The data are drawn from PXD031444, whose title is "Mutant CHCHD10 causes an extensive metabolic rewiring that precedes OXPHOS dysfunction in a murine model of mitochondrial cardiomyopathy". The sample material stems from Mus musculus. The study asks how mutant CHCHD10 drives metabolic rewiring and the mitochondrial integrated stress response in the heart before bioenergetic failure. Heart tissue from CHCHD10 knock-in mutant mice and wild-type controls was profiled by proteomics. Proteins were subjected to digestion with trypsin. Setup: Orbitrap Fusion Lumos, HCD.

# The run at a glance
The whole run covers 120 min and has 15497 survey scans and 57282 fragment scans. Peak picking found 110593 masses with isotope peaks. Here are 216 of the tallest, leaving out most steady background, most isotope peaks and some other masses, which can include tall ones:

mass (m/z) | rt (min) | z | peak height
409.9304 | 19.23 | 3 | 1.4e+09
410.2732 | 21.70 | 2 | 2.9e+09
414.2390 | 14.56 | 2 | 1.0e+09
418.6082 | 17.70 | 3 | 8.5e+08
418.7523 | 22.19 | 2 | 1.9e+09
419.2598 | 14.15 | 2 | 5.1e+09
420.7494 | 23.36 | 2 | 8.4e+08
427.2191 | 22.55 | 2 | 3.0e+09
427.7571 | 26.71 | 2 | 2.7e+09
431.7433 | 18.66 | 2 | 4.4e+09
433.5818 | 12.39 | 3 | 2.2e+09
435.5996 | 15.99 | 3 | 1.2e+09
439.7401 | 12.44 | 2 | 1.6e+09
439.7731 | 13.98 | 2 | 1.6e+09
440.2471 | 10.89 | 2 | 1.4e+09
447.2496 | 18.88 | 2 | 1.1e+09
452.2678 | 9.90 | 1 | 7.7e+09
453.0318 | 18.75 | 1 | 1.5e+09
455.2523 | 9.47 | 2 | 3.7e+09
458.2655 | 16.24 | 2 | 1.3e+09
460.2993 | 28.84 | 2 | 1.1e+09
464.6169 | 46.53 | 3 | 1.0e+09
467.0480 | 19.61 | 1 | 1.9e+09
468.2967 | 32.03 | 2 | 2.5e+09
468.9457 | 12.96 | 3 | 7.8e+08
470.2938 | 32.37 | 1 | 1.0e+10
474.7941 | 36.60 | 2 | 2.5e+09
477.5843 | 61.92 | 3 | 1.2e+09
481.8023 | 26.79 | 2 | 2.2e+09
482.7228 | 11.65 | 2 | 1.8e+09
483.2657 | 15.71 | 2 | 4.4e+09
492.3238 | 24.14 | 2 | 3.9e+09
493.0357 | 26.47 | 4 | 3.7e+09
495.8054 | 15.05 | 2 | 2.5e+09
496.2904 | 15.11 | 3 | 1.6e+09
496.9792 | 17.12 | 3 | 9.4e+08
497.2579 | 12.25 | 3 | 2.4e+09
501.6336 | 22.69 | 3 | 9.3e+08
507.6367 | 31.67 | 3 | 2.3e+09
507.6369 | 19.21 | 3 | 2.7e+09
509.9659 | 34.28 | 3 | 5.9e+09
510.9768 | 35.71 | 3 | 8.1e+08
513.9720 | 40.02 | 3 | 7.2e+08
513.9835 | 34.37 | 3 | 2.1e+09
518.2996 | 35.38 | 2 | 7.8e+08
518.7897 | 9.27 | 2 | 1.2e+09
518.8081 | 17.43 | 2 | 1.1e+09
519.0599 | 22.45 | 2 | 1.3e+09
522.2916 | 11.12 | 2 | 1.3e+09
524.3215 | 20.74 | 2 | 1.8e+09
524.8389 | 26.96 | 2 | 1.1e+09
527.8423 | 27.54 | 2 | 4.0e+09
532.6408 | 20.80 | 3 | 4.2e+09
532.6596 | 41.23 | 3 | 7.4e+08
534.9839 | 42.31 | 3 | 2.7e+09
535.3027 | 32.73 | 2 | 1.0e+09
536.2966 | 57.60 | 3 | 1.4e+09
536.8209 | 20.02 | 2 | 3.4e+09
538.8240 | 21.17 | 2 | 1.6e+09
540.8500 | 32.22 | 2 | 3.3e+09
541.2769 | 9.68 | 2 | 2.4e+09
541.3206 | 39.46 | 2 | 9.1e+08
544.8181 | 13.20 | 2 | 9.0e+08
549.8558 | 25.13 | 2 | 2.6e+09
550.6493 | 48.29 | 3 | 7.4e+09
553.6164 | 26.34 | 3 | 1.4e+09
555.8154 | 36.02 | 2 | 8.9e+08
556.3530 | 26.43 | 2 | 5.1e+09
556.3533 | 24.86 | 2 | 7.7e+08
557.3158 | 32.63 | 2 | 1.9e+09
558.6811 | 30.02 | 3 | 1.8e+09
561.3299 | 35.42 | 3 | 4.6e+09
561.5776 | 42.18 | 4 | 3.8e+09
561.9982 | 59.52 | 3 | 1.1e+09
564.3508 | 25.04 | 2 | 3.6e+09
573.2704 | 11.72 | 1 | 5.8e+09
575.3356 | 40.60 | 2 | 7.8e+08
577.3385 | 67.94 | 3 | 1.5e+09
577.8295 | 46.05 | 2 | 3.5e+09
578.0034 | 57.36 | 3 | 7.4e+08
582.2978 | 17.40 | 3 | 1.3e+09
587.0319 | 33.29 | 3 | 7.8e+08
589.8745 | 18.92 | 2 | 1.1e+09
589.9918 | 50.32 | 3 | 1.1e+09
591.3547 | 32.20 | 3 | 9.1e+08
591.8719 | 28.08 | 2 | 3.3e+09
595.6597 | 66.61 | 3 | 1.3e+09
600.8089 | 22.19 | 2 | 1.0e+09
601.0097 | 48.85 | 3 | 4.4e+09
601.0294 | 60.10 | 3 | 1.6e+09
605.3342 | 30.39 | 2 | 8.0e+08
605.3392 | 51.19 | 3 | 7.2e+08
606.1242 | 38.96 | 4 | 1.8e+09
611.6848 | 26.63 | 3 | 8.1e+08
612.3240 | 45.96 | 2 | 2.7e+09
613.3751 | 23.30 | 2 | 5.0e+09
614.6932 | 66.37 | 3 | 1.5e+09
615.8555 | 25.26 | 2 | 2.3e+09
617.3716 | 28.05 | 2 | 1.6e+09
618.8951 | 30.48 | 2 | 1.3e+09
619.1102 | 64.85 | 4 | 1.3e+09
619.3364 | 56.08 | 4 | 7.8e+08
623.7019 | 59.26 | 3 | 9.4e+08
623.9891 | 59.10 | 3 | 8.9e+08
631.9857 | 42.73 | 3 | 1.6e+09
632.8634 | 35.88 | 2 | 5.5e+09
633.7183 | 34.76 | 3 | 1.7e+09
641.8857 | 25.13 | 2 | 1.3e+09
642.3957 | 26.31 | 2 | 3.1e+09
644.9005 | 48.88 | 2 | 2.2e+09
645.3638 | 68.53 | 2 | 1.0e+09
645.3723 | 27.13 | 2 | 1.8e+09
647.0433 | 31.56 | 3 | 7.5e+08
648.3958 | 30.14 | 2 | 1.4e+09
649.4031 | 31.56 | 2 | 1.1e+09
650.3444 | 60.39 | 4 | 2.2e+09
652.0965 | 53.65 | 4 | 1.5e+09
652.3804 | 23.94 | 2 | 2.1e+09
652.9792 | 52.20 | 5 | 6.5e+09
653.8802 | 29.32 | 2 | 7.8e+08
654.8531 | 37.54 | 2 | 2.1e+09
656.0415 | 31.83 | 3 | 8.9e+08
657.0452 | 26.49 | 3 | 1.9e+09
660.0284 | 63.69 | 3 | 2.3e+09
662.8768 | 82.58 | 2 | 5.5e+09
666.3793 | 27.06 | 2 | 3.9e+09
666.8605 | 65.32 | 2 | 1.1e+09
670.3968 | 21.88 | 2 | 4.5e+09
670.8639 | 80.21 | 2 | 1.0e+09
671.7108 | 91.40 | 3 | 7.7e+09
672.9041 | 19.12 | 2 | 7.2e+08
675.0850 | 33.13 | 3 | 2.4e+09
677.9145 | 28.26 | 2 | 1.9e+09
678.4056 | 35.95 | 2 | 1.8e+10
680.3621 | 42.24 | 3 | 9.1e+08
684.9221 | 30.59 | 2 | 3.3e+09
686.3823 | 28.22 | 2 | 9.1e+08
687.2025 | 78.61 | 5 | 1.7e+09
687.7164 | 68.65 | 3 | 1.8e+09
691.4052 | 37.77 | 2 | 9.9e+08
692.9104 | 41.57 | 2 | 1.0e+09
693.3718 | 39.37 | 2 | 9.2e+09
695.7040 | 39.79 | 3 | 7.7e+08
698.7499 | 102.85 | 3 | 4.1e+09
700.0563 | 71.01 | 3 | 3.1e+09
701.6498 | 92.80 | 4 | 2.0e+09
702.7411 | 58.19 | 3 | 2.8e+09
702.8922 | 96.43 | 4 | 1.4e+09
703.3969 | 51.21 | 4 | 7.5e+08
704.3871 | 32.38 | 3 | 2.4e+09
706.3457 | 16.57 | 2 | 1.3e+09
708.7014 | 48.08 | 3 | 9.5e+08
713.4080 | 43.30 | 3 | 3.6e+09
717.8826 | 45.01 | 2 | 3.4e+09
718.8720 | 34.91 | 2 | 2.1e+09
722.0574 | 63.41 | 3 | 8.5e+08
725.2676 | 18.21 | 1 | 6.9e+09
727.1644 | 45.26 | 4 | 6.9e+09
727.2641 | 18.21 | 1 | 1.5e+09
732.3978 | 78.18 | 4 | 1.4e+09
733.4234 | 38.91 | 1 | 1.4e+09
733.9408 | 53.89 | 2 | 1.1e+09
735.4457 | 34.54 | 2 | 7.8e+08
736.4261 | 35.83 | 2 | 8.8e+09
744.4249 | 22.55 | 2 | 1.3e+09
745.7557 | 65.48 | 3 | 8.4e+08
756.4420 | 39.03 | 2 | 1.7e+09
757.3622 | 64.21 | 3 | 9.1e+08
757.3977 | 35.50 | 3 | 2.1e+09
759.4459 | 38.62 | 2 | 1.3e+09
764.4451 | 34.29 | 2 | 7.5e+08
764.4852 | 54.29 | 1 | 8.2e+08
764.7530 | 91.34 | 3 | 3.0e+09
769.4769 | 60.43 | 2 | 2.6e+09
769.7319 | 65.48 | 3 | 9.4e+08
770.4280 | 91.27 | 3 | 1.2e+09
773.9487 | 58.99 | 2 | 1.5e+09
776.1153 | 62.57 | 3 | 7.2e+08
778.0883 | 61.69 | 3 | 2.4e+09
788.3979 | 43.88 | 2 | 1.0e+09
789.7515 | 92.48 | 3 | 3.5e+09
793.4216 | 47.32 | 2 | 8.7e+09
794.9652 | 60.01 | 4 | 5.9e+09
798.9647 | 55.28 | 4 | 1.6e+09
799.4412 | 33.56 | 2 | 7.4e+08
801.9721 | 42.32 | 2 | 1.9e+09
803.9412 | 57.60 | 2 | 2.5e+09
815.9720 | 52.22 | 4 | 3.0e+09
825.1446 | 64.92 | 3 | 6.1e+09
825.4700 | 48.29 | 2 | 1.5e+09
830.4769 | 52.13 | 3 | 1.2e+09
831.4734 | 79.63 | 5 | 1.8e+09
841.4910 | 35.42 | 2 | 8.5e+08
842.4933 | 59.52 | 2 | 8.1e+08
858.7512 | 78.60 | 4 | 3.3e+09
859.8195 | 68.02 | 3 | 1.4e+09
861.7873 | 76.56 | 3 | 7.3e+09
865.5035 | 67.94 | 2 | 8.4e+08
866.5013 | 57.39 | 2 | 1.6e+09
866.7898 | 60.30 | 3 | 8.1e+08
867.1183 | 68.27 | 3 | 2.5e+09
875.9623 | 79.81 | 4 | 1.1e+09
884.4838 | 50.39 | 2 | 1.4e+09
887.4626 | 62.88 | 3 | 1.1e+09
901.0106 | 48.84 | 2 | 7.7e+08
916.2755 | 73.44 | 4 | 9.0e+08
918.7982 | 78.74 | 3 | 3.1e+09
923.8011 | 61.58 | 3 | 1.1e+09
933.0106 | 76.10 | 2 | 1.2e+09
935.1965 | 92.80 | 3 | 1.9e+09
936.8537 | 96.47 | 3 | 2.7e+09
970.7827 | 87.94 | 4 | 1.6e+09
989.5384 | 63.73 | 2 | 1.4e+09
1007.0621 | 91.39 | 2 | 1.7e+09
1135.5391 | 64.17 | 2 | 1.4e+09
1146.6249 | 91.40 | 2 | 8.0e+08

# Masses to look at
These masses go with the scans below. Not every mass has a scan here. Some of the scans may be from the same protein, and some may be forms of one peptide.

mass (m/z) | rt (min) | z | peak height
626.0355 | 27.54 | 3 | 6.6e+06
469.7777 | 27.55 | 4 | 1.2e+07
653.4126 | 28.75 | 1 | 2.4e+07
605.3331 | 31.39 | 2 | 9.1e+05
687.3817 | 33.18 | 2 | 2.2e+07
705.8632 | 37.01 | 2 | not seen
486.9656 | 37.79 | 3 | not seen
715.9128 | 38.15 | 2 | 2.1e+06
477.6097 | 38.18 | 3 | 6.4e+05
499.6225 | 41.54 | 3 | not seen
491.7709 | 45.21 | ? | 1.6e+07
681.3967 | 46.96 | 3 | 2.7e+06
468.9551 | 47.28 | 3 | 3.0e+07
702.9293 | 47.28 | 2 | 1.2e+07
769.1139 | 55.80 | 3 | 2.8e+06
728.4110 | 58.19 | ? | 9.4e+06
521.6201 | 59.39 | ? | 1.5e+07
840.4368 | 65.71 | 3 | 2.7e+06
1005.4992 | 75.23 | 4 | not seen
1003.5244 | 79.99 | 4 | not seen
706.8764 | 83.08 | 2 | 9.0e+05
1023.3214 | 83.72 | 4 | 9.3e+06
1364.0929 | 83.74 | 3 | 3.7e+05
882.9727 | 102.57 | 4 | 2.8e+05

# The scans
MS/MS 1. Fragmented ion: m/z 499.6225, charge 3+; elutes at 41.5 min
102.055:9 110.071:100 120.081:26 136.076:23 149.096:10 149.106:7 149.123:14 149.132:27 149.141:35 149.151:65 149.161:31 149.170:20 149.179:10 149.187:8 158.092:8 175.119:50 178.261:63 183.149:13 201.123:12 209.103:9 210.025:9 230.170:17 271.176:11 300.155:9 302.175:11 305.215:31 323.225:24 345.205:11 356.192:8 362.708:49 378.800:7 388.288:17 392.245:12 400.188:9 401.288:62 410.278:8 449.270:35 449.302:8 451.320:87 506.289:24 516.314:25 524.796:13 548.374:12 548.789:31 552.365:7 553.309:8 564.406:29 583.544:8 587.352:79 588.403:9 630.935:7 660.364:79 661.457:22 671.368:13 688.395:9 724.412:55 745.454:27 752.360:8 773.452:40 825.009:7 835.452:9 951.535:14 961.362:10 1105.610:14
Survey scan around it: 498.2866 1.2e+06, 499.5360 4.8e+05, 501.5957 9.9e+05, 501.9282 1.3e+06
Likeliest peptide: [TMTpro]-SGPGGLHADLLR
Confidence in the match: high, 99%
Could also be: none found
Ion assignments: 175.119 is y1; 401.288 is y3; 516.314 is y4; 587.352 is y5; 724.412 is y6; 362.708 is y6^2; 951.535 is y9; 524.796 is y10^2; 1105.610 is y11; 553.309 is y11^2; 392.245 is b1; 449.270 is b2; 660.364 is b5; 773.452 is b6; 548.789 is b9^2; 158.092 is y1-NH3; 271.176 is y2-NH3; 745.454 is a6; 209.103 is internal HA; 300.155 is internal ADL; 110.071 is imm. H; 305.215 is cleaved tag

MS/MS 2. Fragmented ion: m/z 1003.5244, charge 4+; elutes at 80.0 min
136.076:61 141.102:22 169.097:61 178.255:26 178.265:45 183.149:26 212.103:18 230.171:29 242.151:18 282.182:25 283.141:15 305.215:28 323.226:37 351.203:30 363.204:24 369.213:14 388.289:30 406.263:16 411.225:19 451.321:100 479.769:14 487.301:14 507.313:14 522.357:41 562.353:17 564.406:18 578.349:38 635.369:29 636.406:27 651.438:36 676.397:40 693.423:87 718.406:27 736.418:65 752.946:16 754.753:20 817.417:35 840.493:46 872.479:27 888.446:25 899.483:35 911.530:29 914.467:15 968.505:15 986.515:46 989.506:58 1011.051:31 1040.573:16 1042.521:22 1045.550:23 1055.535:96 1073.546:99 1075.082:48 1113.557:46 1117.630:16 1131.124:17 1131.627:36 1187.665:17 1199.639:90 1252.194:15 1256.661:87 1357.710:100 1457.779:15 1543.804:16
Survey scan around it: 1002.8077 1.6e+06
Likeliest peptide: [TMTpro]-TTAGTYSSPPPASYSTLQAPALSVTGPITANSEQIAR with an M+1 precursor
Confidence in the match: fairly high, 90%
Could also be: none found
Ion assignments: 487.301 is y4; 817.417 is y7; 989.506 is y9; 1199.639 is y11; 1256.661 is y12; 1357.710 is y13; 1543.804 is y15; 406.263 is b1; 507.313 is b2; 578.349 is b3; 635.369 is b4; 736.418 is b5; 899.483 is b6; 986.515 is b7; 1073.546 is b8; 718.406 is b5-H2O; 968.505 is b7-H2O; 1055.535 is b8-H2O; 1045.550 is a8; 141.102 is internal PA-CO; 169.097 is internal PA; 242.151 is internal LQ; 282.182 is internal PAL; 363.204 is internal PPPA; 369.213 is internal PALS; 136.076 is imm. Y; 305.215 is cleaved tag

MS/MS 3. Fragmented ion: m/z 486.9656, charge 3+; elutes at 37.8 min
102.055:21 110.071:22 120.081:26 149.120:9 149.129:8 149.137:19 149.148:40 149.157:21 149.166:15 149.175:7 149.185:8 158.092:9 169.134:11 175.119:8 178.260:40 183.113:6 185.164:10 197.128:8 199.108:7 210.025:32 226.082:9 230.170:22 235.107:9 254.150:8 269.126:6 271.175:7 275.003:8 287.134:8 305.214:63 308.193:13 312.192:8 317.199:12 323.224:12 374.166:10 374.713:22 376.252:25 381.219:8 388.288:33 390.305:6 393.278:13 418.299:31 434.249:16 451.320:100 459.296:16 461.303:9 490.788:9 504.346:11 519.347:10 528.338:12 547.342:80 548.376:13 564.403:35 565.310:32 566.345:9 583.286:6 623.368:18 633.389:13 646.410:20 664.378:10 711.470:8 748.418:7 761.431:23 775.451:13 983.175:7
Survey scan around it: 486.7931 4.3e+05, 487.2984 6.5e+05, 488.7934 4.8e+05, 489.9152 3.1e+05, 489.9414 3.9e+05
Likeliest peptide: AK[TMTpro]EDFLK[TMTpro]
Confidence in the match: fairly high, 95%
Could also be: none found
Ion assignments: 451.320 is y1; 564.403 is y2; 711.470 is y3; 504.346 is b2; 633.389 is b3; 317.199 is b3^2; 748.418 is b4; 374.713 is b4^2; 308.193 is b3-H2O^2; 102.055 is imm. E; 120.081 is imm. F; 305.214 is cleaved tag

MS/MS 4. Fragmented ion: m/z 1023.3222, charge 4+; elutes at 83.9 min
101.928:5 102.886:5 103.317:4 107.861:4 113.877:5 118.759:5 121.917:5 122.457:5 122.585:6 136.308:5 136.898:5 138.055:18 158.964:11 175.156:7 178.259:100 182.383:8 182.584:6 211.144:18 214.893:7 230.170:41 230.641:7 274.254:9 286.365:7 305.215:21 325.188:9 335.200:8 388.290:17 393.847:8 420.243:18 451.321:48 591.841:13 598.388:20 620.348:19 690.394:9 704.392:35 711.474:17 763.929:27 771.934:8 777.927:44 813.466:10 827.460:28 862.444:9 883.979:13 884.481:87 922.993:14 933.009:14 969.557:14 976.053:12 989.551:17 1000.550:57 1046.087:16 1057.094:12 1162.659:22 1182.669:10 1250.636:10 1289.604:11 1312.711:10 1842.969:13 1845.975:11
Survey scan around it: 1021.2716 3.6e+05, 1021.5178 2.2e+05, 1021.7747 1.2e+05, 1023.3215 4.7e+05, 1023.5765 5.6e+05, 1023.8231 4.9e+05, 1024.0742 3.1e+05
Likeliest peptide: [TMTpro]-DSENK[TMTpro]GPAFVNPLIPENK[TMTpro]EEEELFK[TMTpro]
Confidence in the match: high, 99%
Could also be: none found
Ion assignments: 451.321 is y1; 598.388 is y2; 711.474 is y3; 969.557 is y5; 1000.550 is y11^2; 1057.094 is y12^2; 420.243 is b1; 1182.669 is b5; 591.841 is b5^2; 620.348 is b6^2; 704.392 is b8^2; 777.927 is b9^2; 827.460 is b10^2; 884.481 is b11^2; 933.009 is b12^2; 989.551 is b13^2; 1046.087 is b14^2; 211.144 is internal PL; 325.188 is internal NPL; 305.215 is cleaved tag

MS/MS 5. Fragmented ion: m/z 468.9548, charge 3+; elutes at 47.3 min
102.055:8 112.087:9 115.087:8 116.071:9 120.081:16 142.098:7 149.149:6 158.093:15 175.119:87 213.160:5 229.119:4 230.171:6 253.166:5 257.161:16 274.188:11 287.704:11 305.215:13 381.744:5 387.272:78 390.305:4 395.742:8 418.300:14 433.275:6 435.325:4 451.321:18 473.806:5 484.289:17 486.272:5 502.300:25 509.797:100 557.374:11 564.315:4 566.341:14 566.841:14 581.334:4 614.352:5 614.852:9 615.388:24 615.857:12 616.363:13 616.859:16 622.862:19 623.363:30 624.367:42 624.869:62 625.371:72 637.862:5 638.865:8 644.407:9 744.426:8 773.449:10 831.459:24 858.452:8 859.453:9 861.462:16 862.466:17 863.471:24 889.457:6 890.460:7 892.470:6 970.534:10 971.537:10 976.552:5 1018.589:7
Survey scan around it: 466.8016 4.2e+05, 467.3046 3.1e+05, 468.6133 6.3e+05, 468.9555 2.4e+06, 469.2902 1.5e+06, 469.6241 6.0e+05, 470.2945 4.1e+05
Likeliest peptide: [TMTpro]-LRSELDIVR
Confidence in the match: high, 99%
Could also be: none found
Ion assignments: 175.119 is y1; 274.188 is y2; 387.272 is y3; 502.300 is y4; 615.388 is y5; 744.426 is y6; 831.459 is y7; 418.300 is b1; 287.704 is b2^2; 395.742 is b4^2; 1018.589 is b6; 509.797 is b6^2; 566.341 is b7^2; 158.093 is y1-NH3; 257.161 is y2-NH3; 484.289 is y4-H2O; 970.534 is y8-NH3; 557.374 is b2-NH3; 644.407 is b3-NH3; 773.449 is b4-NH3; 390.305 is a1; 213.160 is internal IV; 229.119 is internal LD; 486.272 is internal RSEL; 102.055 is imm. E; 112.087 is imm. R-NH3; 305.215 is cleaved tag; 566.841 is b7^2 13C; 971.537 is y8-NH3 13C

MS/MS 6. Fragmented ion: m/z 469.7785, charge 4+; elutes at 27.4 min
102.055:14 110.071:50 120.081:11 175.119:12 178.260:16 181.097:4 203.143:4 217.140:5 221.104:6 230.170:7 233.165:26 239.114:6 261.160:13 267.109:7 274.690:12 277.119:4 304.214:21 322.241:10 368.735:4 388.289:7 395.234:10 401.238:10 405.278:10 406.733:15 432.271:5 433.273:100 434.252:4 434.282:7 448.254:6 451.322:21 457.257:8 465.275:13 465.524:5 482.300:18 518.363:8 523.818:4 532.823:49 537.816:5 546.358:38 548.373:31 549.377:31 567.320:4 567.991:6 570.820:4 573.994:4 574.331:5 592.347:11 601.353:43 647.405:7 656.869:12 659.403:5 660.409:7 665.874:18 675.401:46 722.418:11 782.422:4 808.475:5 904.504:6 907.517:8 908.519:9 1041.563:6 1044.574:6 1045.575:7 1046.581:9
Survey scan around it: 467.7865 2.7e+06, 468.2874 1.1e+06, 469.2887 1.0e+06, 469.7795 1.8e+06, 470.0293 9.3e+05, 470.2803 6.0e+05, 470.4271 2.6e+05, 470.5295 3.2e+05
Likeliest peptide: [TMTpro]-QIEHTLNEK[TMTpro]R
Confidence in the match: high, 99%
Could also be: none found
Ion assignments: 175.119 is y1; 304.214 is y2^2; 203.143 is y2^3; 368.735 is y3^2; 482.300 is y5^2; 532.823 is y6^2; 601.353 is y7^2; 401.238 is y7^3; 665.874 is y8^2; 722.418 is y9^2; 433.273 is b1; 546.358 is b2; 675.401 is b3; 406.733 is b4^2; 457.257 is b5^2; 570.820 is b7^2; 523.818 is y6-H2O^2; 592.347 is y7-H2O^2; 656.869 is y8-H2O^2; 448.254 is b5-H2O^2; 405.278 is a1; 518.363 is a2; 647.405 is a3; 465.275 is parent-H2O^4; 465.524 is parent-NH3^4; 221.104 is internal HT-H2O; 239.114 is internal HT; 267.109 is internal EH; 102.055 is imm. E; 110.071 is imm. H

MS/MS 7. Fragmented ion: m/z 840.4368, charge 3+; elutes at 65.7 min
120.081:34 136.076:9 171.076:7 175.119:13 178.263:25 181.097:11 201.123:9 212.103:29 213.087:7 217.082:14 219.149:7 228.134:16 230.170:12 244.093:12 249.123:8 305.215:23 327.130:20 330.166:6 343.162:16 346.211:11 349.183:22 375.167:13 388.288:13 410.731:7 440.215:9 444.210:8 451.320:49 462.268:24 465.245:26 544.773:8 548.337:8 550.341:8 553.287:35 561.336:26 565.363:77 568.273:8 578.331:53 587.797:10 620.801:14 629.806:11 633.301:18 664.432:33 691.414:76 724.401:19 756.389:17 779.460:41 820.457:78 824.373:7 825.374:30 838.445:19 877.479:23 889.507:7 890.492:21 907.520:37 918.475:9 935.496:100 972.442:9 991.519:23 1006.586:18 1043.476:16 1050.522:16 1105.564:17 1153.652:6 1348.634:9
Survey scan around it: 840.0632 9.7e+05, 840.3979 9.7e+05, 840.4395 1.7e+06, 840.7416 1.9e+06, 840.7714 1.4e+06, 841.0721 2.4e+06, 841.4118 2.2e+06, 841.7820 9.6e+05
Likeliest peptide: [TMTpro]-C[Carbamidomethyl]ILEGNNC[Carbamidomethyl]TFVQDVNK[TMTpro]
Confidence in the match: high, 99%
Could also be: none found
Ion assignments: 451.320 is y1; 565.363 is y2; 664.432 is y3; 779.460 is y4; 907.520 is y5; 1006.586 is y6; 1153.652 is y7; 465.245 is b1; 578.331 is b2; 691.414 is b3; 820.457 is b4; 877.479 is b5; 991.519 is b6; 1105.564 is b7; 548.337 is y2-NH3; 889.507 is y5-H2O; 890.492 is y5-NH3; 1348.634 is b9-H2O; 550.341 is a2; 228.134 is internal VQ; 244.093 is internal QD; 249.123 is internal TF; 343.162 is internal VQD; 120.081 is imm. F; 305.215 is cleaved tag

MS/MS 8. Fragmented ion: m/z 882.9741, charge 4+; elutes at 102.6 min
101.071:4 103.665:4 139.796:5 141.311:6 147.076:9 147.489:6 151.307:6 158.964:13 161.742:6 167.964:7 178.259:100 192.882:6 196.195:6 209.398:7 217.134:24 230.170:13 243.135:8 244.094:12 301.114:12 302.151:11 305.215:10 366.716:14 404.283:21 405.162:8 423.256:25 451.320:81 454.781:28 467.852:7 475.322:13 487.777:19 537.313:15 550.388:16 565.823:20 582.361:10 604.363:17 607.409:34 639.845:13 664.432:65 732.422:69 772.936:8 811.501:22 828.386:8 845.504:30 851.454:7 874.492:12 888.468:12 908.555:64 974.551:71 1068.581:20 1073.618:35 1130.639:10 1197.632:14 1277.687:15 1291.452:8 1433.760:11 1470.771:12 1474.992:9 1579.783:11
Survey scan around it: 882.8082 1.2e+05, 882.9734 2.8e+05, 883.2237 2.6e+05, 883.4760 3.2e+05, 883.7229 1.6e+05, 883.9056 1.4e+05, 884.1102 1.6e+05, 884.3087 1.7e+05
Likeliest peptide: [TMTpro]-VAEQLEVGM[Oxidation]VGVNEGLISSVEC[Carbamidomethyl]PFGGVK[TMTpro]
Confidence in the match: high, 99%
Could also be: none found
Ion assignments: 451.320 is y1; 550.388 is y2; 607.409 is y3; 664.432 is y4; 811.501 is y5; 908.555 is y6; 454.781 is y6^2; 1068.581 is y7; 1197.632 is y8; 1470.771 is y11; 404.283 is b1; 475.322 is b2; 604.363 is b3; 732.422 is b4; 845.504 is b5; 974.551 is b6; 1073.618 is b7; 1130.639 is b8; 1277.687 is b9; 1433.760 is b11; 639.845 is y9-H2O^2; 243.135 is internal LE; 244.094 is internal NE; 301.114 is internal NEG; 302.151 is internal PFG; 405.162 is internal C[Carbamidomethyl]PF; 101.071 is imm. Q; 305.215 is cleaved tag

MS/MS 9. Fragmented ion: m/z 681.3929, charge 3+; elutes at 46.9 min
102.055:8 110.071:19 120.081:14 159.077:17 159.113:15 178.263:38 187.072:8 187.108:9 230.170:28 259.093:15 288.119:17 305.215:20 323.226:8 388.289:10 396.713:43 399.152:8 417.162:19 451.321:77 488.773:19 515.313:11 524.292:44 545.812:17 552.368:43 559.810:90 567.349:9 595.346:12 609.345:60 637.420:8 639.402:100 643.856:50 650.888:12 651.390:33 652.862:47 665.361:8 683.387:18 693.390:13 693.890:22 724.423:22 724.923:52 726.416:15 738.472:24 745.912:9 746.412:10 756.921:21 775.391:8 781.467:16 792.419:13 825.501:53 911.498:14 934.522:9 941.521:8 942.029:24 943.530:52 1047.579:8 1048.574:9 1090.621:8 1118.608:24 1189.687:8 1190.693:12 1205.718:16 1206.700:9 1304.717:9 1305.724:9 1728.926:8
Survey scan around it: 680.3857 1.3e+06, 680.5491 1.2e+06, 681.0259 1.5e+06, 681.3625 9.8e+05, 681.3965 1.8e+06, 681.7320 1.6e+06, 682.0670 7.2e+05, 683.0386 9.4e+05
Likeliest peptide: [TMTpro]-SREDLAAAVSVSTK[TMTpro]
Confidence in the match: fairly high, 90%
Could also be: none found
Ion assignments: 451.321 is y1; 552.368 is y2; 639.402 is y3; 738.472 is y4; 825.501 is y5; 792.419 is b4; 396.713 is b4^2; 488.773 is b6^2; 1047.579 is b7; 524.292 is b7^2; 1118.608 is b8; 559.810 is b8^2; 609.345 is b9^2; 1304.717 is b10; 652.862 is b10^2; 745.912 is b12^2; 775.391 is b4-NH3; 643.856 is b10-H2O^2; 693.390 is b11-H2O^2; 1090.621 is a8; 159.113 is internal VS-CO; 187.108 is internal VS; 102.055 is imm. E; 305.215 is cleaved tag; 746.412 is b12^2 13C; 1048.574 is b7 13C; 1305.724 is b10 13C

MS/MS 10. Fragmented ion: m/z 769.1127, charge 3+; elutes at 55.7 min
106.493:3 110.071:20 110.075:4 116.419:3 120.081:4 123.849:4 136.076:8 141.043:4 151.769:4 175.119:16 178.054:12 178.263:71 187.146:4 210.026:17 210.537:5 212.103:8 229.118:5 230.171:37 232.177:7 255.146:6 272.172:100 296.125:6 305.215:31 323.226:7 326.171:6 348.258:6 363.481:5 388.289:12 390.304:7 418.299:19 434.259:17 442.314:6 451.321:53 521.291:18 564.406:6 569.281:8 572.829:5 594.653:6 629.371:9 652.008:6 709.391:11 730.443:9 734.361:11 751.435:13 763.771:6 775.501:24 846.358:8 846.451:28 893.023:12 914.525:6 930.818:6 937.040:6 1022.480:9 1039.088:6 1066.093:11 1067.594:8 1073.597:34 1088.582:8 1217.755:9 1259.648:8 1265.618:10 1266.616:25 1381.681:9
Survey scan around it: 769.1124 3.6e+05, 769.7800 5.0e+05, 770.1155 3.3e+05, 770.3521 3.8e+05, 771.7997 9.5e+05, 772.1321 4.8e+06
Likeliest peptide: [TMTpro]-ESPLDLEGNYK[TMTpro]K[TMTpro]
Confidence in the match: high, 99%
Could also be: none found
Ion assignments: 451.321 is y1; 442.314 is y2^2; 1217.755 is y5; 730.443 is y7^2; 893.023 is y10^2; 434.259 is b1; 521.291 is b2; 846.451 is b5; 1088.582 is b7; 1259.648 is b9; 326.171 is internal PLD; 136.076 is imm. Y; 305.215 is cleaved tag

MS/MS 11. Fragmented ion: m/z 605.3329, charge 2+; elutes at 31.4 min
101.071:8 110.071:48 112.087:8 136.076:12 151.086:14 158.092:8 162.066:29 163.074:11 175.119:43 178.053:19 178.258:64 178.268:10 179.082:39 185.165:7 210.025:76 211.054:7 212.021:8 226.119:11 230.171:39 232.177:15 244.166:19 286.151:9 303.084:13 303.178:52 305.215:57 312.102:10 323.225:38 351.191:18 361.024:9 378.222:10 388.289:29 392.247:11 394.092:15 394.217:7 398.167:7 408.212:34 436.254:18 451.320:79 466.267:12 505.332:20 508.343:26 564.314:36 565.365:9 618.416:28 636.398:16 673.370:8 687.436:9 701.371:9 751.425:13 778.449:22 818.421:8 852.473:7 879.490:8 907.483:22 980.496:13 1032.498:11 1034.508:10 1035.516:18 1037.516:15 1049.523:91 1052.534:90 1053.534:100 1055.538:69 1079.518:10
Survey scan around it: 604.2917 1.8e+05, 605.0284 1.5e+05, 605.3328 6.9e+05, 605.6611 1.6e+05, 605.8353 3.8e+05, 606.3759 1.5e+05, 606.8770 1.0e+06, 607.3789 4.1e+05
Likeliest peptide: [TMTpro]-SLLC[Carbamidomethyl]EQR
Confidence in the match: fairly high, 90%
Could also be: none found
Ion assignments: 175.119 is y1; 303.178 is y2; 818.421 is y6; 392.247 is b1; 505.332 is b2; 618.416 is b3; 778.449 is b4; 907.483 is b5; 158.092 is y1-NH3; 286.151 is y2-NH3; 879.490 is a5; 101.071 is imm. Q; 112.087 is imm. R-NH3; 305.215 is cleaved tag

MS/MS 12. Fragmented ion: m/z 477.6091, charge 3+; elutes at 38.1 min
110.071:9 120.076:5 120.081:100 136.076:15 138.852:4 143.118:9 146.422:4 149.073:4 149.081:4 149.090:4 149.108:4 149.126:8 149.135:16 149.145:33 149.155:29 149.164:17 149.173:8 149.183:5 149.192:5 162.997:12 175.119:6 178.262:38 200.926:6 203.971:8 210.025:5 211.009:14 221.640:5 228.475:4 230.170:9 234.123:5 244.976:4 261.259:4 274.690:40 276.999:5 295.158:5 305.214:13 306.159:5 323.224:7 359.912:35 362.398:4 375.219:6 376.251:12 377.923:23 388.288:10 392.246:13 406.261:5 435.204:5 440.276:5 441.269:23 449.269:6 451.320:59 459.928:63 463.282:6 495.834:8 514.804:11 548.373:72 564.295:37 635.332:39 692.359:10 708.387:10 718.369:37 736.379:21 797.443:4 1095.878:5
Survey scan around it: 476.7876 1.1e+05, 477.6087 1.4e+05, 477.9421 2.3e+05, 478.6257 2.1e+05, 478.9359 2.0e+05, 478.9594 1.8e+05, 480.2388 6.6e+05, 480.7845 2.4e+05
Likeliest peptide: [TMTpro]-SGDATFPK[TMTpro]
Confidence in the match: high, 99%
Could also be: none found
Ion assignments: 451.320 is y1; 548.373 is y2; 274.690 is y2^2; 392.246 is b1; 449.269 is b2; 564.295 is b3; 635.332 is b4; 736.379 is b5; 718.369 is b5-H2O; 708.387 is a5; 120.081 is imm. F; 305.214 is cleaved tag

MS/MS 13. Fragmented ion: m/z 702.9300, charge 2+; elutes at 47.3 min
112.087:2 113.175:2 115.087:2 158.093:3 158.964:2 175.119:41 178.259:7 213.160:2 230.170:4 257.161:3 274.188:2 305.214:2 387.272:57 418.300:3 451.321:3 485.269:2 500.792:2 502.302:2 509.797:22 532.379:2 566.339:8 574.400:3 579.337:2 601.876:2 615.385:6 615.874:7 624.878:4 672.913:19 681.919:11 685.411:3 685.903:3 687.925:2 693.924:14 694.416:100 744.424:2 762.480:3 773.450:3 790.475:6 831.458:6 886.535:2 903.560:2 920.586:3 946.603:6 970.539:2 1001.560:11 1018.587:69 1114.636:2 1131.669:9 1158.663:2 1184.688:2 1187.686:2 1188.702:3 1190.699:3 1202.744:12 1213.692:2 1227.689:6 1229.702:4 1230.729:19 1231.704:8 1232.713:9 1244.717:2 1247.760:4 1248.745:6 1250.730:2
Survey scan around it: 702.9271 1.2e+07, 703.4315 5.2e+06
The same neutral mass as scan 5, at another charge and at about the same time. Shared peaks include that scan's b7^2, y1, y2, y3, y4, y5, y6 and y7.
Likeliest peptide: [TMTpro]-LRSELDIVR
Confidence in the match: high, 99%
Could also be: none found
Ion assignments: 175.119 is y1; 274.188 is y2; 387.272 is y3; 502.302 is y4; 615.385 is y5; 744.424 is y6; 831.458 is y7; 418.300 is b1; 574.400 is b2; 790.475 is b4; 903.560 is b5; 1018.587 is b6; 509.797 is b6^2; 1131.669 is b7; 566.339 is b7^2; 1230.729 is b8; 615.874 is b8^2; 158.093 is y1-NH3; 257.161 is y2-NH3; 485.269 is y4-NH3; 970.539 is y8-NH3; 773.450 is b4-NH3; 886.535 is b5-NH3; 1001.560 is b6-NH3; 500.792 is b6-H2O^2; 1114.636 is b7-NH3; 762.480 is a4; 1202.744 is a8; 693.924 is parent-H2O^2; 694.416 is parent-NH3^2; 213.160 is internal IV; 112.087 is imm. R-NH3; 305.214 is cleaved tag

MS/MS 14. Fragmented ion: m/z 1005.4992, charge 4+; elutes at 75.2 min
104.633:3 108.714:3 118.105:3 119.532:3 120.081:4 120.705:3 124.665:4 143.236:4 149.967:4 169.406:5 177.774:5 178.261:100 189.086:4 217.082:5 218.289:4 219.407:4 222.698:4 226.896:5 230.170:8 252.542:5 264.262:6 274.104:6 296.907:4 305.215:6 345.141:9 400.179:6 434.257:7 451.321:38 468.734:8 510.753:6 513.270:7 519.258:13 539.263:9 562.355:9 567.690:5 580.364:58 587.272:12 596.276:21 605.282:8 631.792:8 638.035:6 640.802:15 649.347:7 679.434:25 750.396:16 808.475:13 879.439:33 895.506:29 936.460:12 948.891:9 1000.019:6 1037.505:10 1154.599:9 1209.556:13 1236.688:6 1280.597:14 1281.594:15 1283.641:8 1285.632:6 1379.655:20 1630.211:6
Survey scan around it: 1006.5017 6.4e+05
Likeliest peptide: [TMTpro]-ETGGTEGTGDAVLGENVSEEGLLSQEC[Carbamidomethyl]VSEVEK[TMTpro] with an M+1 precursor
Confidence in the match: fairly high, 95%
Could also be: none found
Ion assignments: 451.321 is y1; 580.364 is y2; 679.434 is y3; 808.475 is y4; 895.506 is y5; 1154.599 is y7; 1283.641 is y8; 434.257 is b1; 649.347 is b4; 750.396 is b5; 879.439 is b6; 936.460 is b7; 1037.505 is b8; 1209.556 is b10; 1280.597 is b11; 1379.655 is b12; 562.355 is y2-H2O; 189.086 is internal SE-CO; 217.082 is internal SE; 274.104 is internal TGD; 345.141 is internal SQE; 305.215 is cleaved tag; 1281.594 is b11 13C

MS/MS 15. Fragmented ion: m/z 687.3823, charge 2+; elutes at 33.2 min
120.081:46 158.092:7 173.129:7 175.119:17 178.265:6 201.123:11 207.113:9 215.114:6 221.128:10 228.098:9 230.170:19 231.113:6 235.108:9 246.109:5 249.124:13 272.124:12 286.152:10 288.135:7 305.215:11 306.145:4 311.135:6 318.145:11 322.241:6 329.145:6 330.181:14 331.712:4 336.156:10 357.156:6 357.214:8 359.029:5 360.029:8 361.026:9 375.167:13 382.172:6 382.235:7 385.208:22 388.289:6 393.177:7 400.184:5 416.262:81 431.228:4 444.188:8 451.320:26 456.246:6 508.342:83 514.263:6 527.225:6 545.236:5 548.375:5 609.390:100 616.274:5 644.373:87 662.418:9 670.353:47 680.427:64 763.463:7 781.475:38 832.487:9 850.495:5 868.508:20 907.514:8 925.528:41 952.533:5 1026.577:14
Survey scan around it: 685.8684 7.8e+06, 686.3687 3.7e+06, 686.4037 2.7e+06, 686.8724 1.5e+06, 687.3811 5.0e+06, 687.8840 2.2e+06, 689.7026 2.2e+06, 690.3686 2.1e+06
Likeliest peptide: ISFTGSTATGK[TMTpro]
Confidence in the match: high, 99%
Could also be: none found
Ion assignments: 451.320 is y1; 508.342 is y2; 609.390 is y3; 680.427 is y4; 781.475 is y5; 868.508 is y6; 925.528 is y7; 1026.577 is y8; 201.123 is b2; 662.418 is y4-H2O; 763.463 is y5-H2O; 382.235 is y5-H2O^2; 850.495 is y6-H2O; 907.514 is y7-H2O; 330.181 is b3-H2O; 431.228 is b4-H2O; 173.129 is a2; 207.113 is internal SF-CO; 221.128 is internal FT-CO; 228.098 is internal TGS-H2O; 231.113 is internal FT-H2O; 235.108 is internal SF; 246.109 is internal TGS; 249.124 is internal FT; 288.135 is internal FTG-H2O; 306.145 is internal FTG; 318.145 is internal SFT-H2O; 336.156 is internal SFT; 393.177 is internal SFTG; 120.081 is imm. F; 305.215 is cleaved tag

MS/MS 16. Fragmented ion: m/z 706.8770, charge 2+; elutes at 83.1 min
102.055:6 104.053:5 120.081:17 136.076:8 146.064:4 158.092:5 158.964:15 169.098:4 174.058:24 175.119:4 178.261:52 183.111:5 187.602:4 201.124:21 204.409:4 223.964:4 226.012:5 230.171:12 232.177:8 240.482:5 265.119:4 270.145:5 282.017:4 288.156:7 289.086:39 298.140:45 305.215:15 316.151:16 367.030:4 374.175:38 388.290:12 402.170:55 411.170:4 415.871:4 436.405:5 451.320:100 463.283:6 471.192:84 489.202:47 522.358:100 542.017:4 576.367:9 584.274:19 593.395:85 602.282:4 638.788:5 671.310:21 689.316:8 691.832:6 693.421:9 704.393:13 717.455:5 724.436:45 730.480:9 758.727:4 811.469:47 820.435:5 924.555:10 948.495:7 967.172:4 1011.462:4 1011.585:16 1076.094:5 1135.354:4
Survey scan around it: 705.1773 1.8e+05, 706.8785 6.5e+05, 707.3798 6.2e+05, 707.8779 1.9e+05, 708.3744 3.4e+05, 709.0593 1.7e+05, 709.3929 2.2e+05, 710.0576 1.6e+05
Likeliest peptide: [Acetyl]-MDISLSMAAK[TMTpro]
Confidence in the match: high, 99%
Could also be: none found
Ion assignments: 451.320 is y1; 522.358 is y2; 593.395 is y3; 724.436 is y4; 811.469 is y5; 924.555 is y6; 1011.585 is y7; 174.058 is b1; 289.086 is b2; 402.170 is b3; 489.202 is b4; 602.282 is b5; 689.316 is b6; 576.367 is y3-NH3; 471.192 is b4-H2O; 584.274 is b5-H2O; 671.310 is b6-H2O; 146.064 is a1; 374.175 is a3; 183.111 is internal IS-H2O; 201.124 is internal IS; 270.145 is internal SLS-H2O; 288.156 is internal SLS; 298.140 is internal DIS-H2O; 316.151 is internal DIS; 104.053 is imm. M; 305.215 is cleaved tag

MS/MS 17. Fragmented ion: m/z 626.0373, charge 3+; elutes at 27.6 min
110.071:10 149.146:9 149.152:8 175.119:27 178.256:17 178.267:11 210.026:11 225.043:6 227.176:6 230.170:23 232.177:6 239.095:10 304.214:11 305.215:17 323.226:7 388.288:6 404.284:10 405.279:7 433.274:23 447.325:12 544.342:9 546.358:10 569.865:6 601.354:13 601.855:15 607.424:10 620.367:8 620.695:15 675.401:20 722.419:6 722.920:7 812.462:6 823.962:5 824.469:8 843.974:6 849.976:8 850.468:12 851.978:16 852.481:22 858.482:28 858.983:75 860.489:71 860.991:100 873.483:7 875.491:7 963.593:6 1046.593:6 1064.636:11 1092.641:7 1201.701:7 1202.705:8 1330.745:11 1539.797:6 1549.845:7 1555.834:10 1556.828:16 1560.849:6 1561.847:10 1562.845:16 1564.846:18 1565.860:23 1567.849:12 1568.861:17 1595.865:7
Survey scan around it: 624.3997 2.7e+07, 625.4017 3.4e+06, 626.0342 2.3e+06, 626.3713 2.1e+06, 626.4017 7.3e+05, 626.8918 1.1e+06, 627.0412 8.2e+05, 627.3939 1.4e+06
The same neutral mass as scan 6, at another charge and at about the same time. Shared peaks include that scan's b1, b2, b3, y1, y2^2, y7^2 and y9^2.
Likeliest peptide: [TMTpro]-QIEHTLNEK[TMTpro]R
Confidence in the match: high, 99%
Could also be: none found
Ion assignments: 175.119 is y1; 607.424 is y2; 304.214 is y2^2; 963.593 is y5; 1064.636 is y6; 1201.701 is y7; 601.354 is y7^2; 1330.745 is y8; 722.419 is y9^2; 433.274 is b1; 546.358 is b2; 675.401 is b3; 812.462 is b4; 405.279 is a1; 620.367 is parent-NH3^3; 110.071 is imm. H; 305.215 is cleaved tag; 601.855 is y7^2 13C; 722.920 is y9^2 13C; 1202.705 is y7 13C

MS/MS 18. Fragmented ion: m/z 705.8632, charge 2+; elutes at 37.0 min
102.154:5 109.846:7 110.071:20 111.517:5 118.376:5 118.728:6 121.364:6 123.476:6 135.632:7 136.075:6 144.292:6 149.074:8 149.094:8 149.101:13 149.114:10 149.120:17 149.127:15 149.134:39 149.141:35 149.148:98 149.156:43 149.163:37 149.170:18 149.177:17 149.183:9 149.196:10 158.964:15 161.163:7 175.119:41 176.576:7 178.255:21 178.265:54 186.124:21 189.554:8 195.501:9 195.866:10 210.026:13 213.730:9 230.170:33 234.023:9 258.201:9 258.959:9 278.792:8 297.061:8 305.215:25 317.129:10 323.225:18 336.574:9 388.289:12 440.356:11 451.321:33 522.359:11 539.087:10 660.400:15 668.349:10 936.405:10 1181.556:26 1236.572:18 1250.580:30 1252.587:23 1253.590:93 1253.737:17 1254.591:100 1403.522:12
Likeliest peptide: no confident match

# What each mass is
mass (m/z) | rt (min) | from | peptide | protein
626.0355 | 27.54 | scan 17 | [TMTpro]-QIEHTLNEK[TMTpro]R | Prkaca (or a close relative)
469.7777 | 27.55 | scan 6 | [TMTpro]-QIEHTLNEK[TMTpro]R | Prkaca (or a close relative)
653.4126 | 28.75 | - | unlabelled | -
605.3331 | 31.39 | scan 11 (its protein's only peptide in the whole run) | [TMTpro]-SLLC[Carbamidomethyl]EQR | Vps33a (rests on one peptide)
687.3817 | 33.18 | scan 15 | ISFTGSTATGK[TMTpro] | Aldh5a1
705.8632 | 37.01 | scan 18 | unlabelled | -
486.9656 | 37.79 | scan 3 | AK[TMTpro]EDFLK[TMTpro] | Prkaca
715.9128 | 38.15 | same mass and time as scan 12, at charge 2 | [TMTpro]-SGDATFPK[TMTpro] | Ntm
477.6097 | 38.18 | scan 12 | [TMTpro]-SGDATFPK[TMTpro] | Ntm
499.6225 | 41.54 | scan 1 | [TMTpro]-SGPGGLHADLLR | Aldh5a1
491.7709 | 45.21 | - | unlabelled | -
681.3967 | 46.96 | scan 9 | [TMTpro]-SREDLAAAVSVSTK[TMTpro] | Tjp2
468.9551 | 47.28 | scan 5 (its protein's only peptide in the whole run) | [TMTpro]-LRSELDIVR | Tom1l2 (rests on one peptide)
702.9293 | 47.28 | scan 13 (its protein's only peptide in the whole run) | [TMTpro]-LRSELDIVR | Tom1l2 (rests on one peptide)
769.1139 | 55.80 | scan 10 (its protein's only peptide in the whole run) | [TMTpro]-ESPLDLEGNYK[TMTpro]K[TMTpro] | Schip1 (rests on one peptide)
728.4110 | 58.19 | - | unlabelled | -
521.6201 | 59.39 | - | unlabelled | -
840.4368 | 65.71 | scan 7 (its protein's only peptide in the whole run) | [TMTpro]-C[Carbamidomethyl]ILEGNNC[Carbamidomethyl]TFVQDVNK[TMTpro] | Mtpap (rests on one peptide)
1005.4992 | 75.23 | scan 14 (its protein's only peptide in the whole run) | [TMTpro]-ETGGTEGTGDAVLGENVSEEGLLSQEC[Carbamidomethyl]VSEVEK[TMTpro] with an M+1 precursor | Akap1 (rests on one peptide)
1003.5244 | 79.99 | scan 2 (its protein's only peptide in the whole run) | [TMTpro]-TTAGTYSSPPPASYSTLQAPALSVTGPITANSEQIAR with an M+1 precursor | Tom1l2 (rests on one peptide)
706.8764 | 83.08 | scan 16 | [Acetyl]-MDISLSMAAK[TMTpro] | Tecr
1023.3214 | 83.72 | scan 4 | [TMTpro]-DSENK[TMTpro]GPAFVNPLIPENK[TMTpro]EEEELFK[TMTpro] | Acot9
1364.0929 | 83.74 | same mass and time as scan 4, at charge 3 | [TMTpro]-DSENK[TMTpro]GPAFVNPLIPENK[TMTpro]EEEELFK[TMTpro] | Acot9
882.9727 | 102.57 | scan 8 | [TMTpro]-VAEQLEVGM[Oxidation]VGVNEGLISSVEC[Carbamidomethyl]PFGGVK[TMTpro] | Aldh5a1

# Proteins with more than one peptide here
- Scans 1, 8 and 15: 3 peptides of Succinate-semialdehyde dehydrogenase, mitochondrial (Aldh5a1, Q8BWF0). These scans cover residues 37-48, 268-278 and 469-496 of its 523 residues.
- Scans 2, 5 and 13: 2 peptides of TOM1-like protein 2 (Tom1l2, Q5SRX1). These scans cover residues 187-232 of its 507 residues.
- Scans 3, 6 and 17: 2 peptides of cAMP-dependent protein kinase catalytic subunit alpha (Prkaca, P05132). These scans cover residues 23-29 and 85-94 of its 351 residues. 1 of the peptides could also come from a close relative.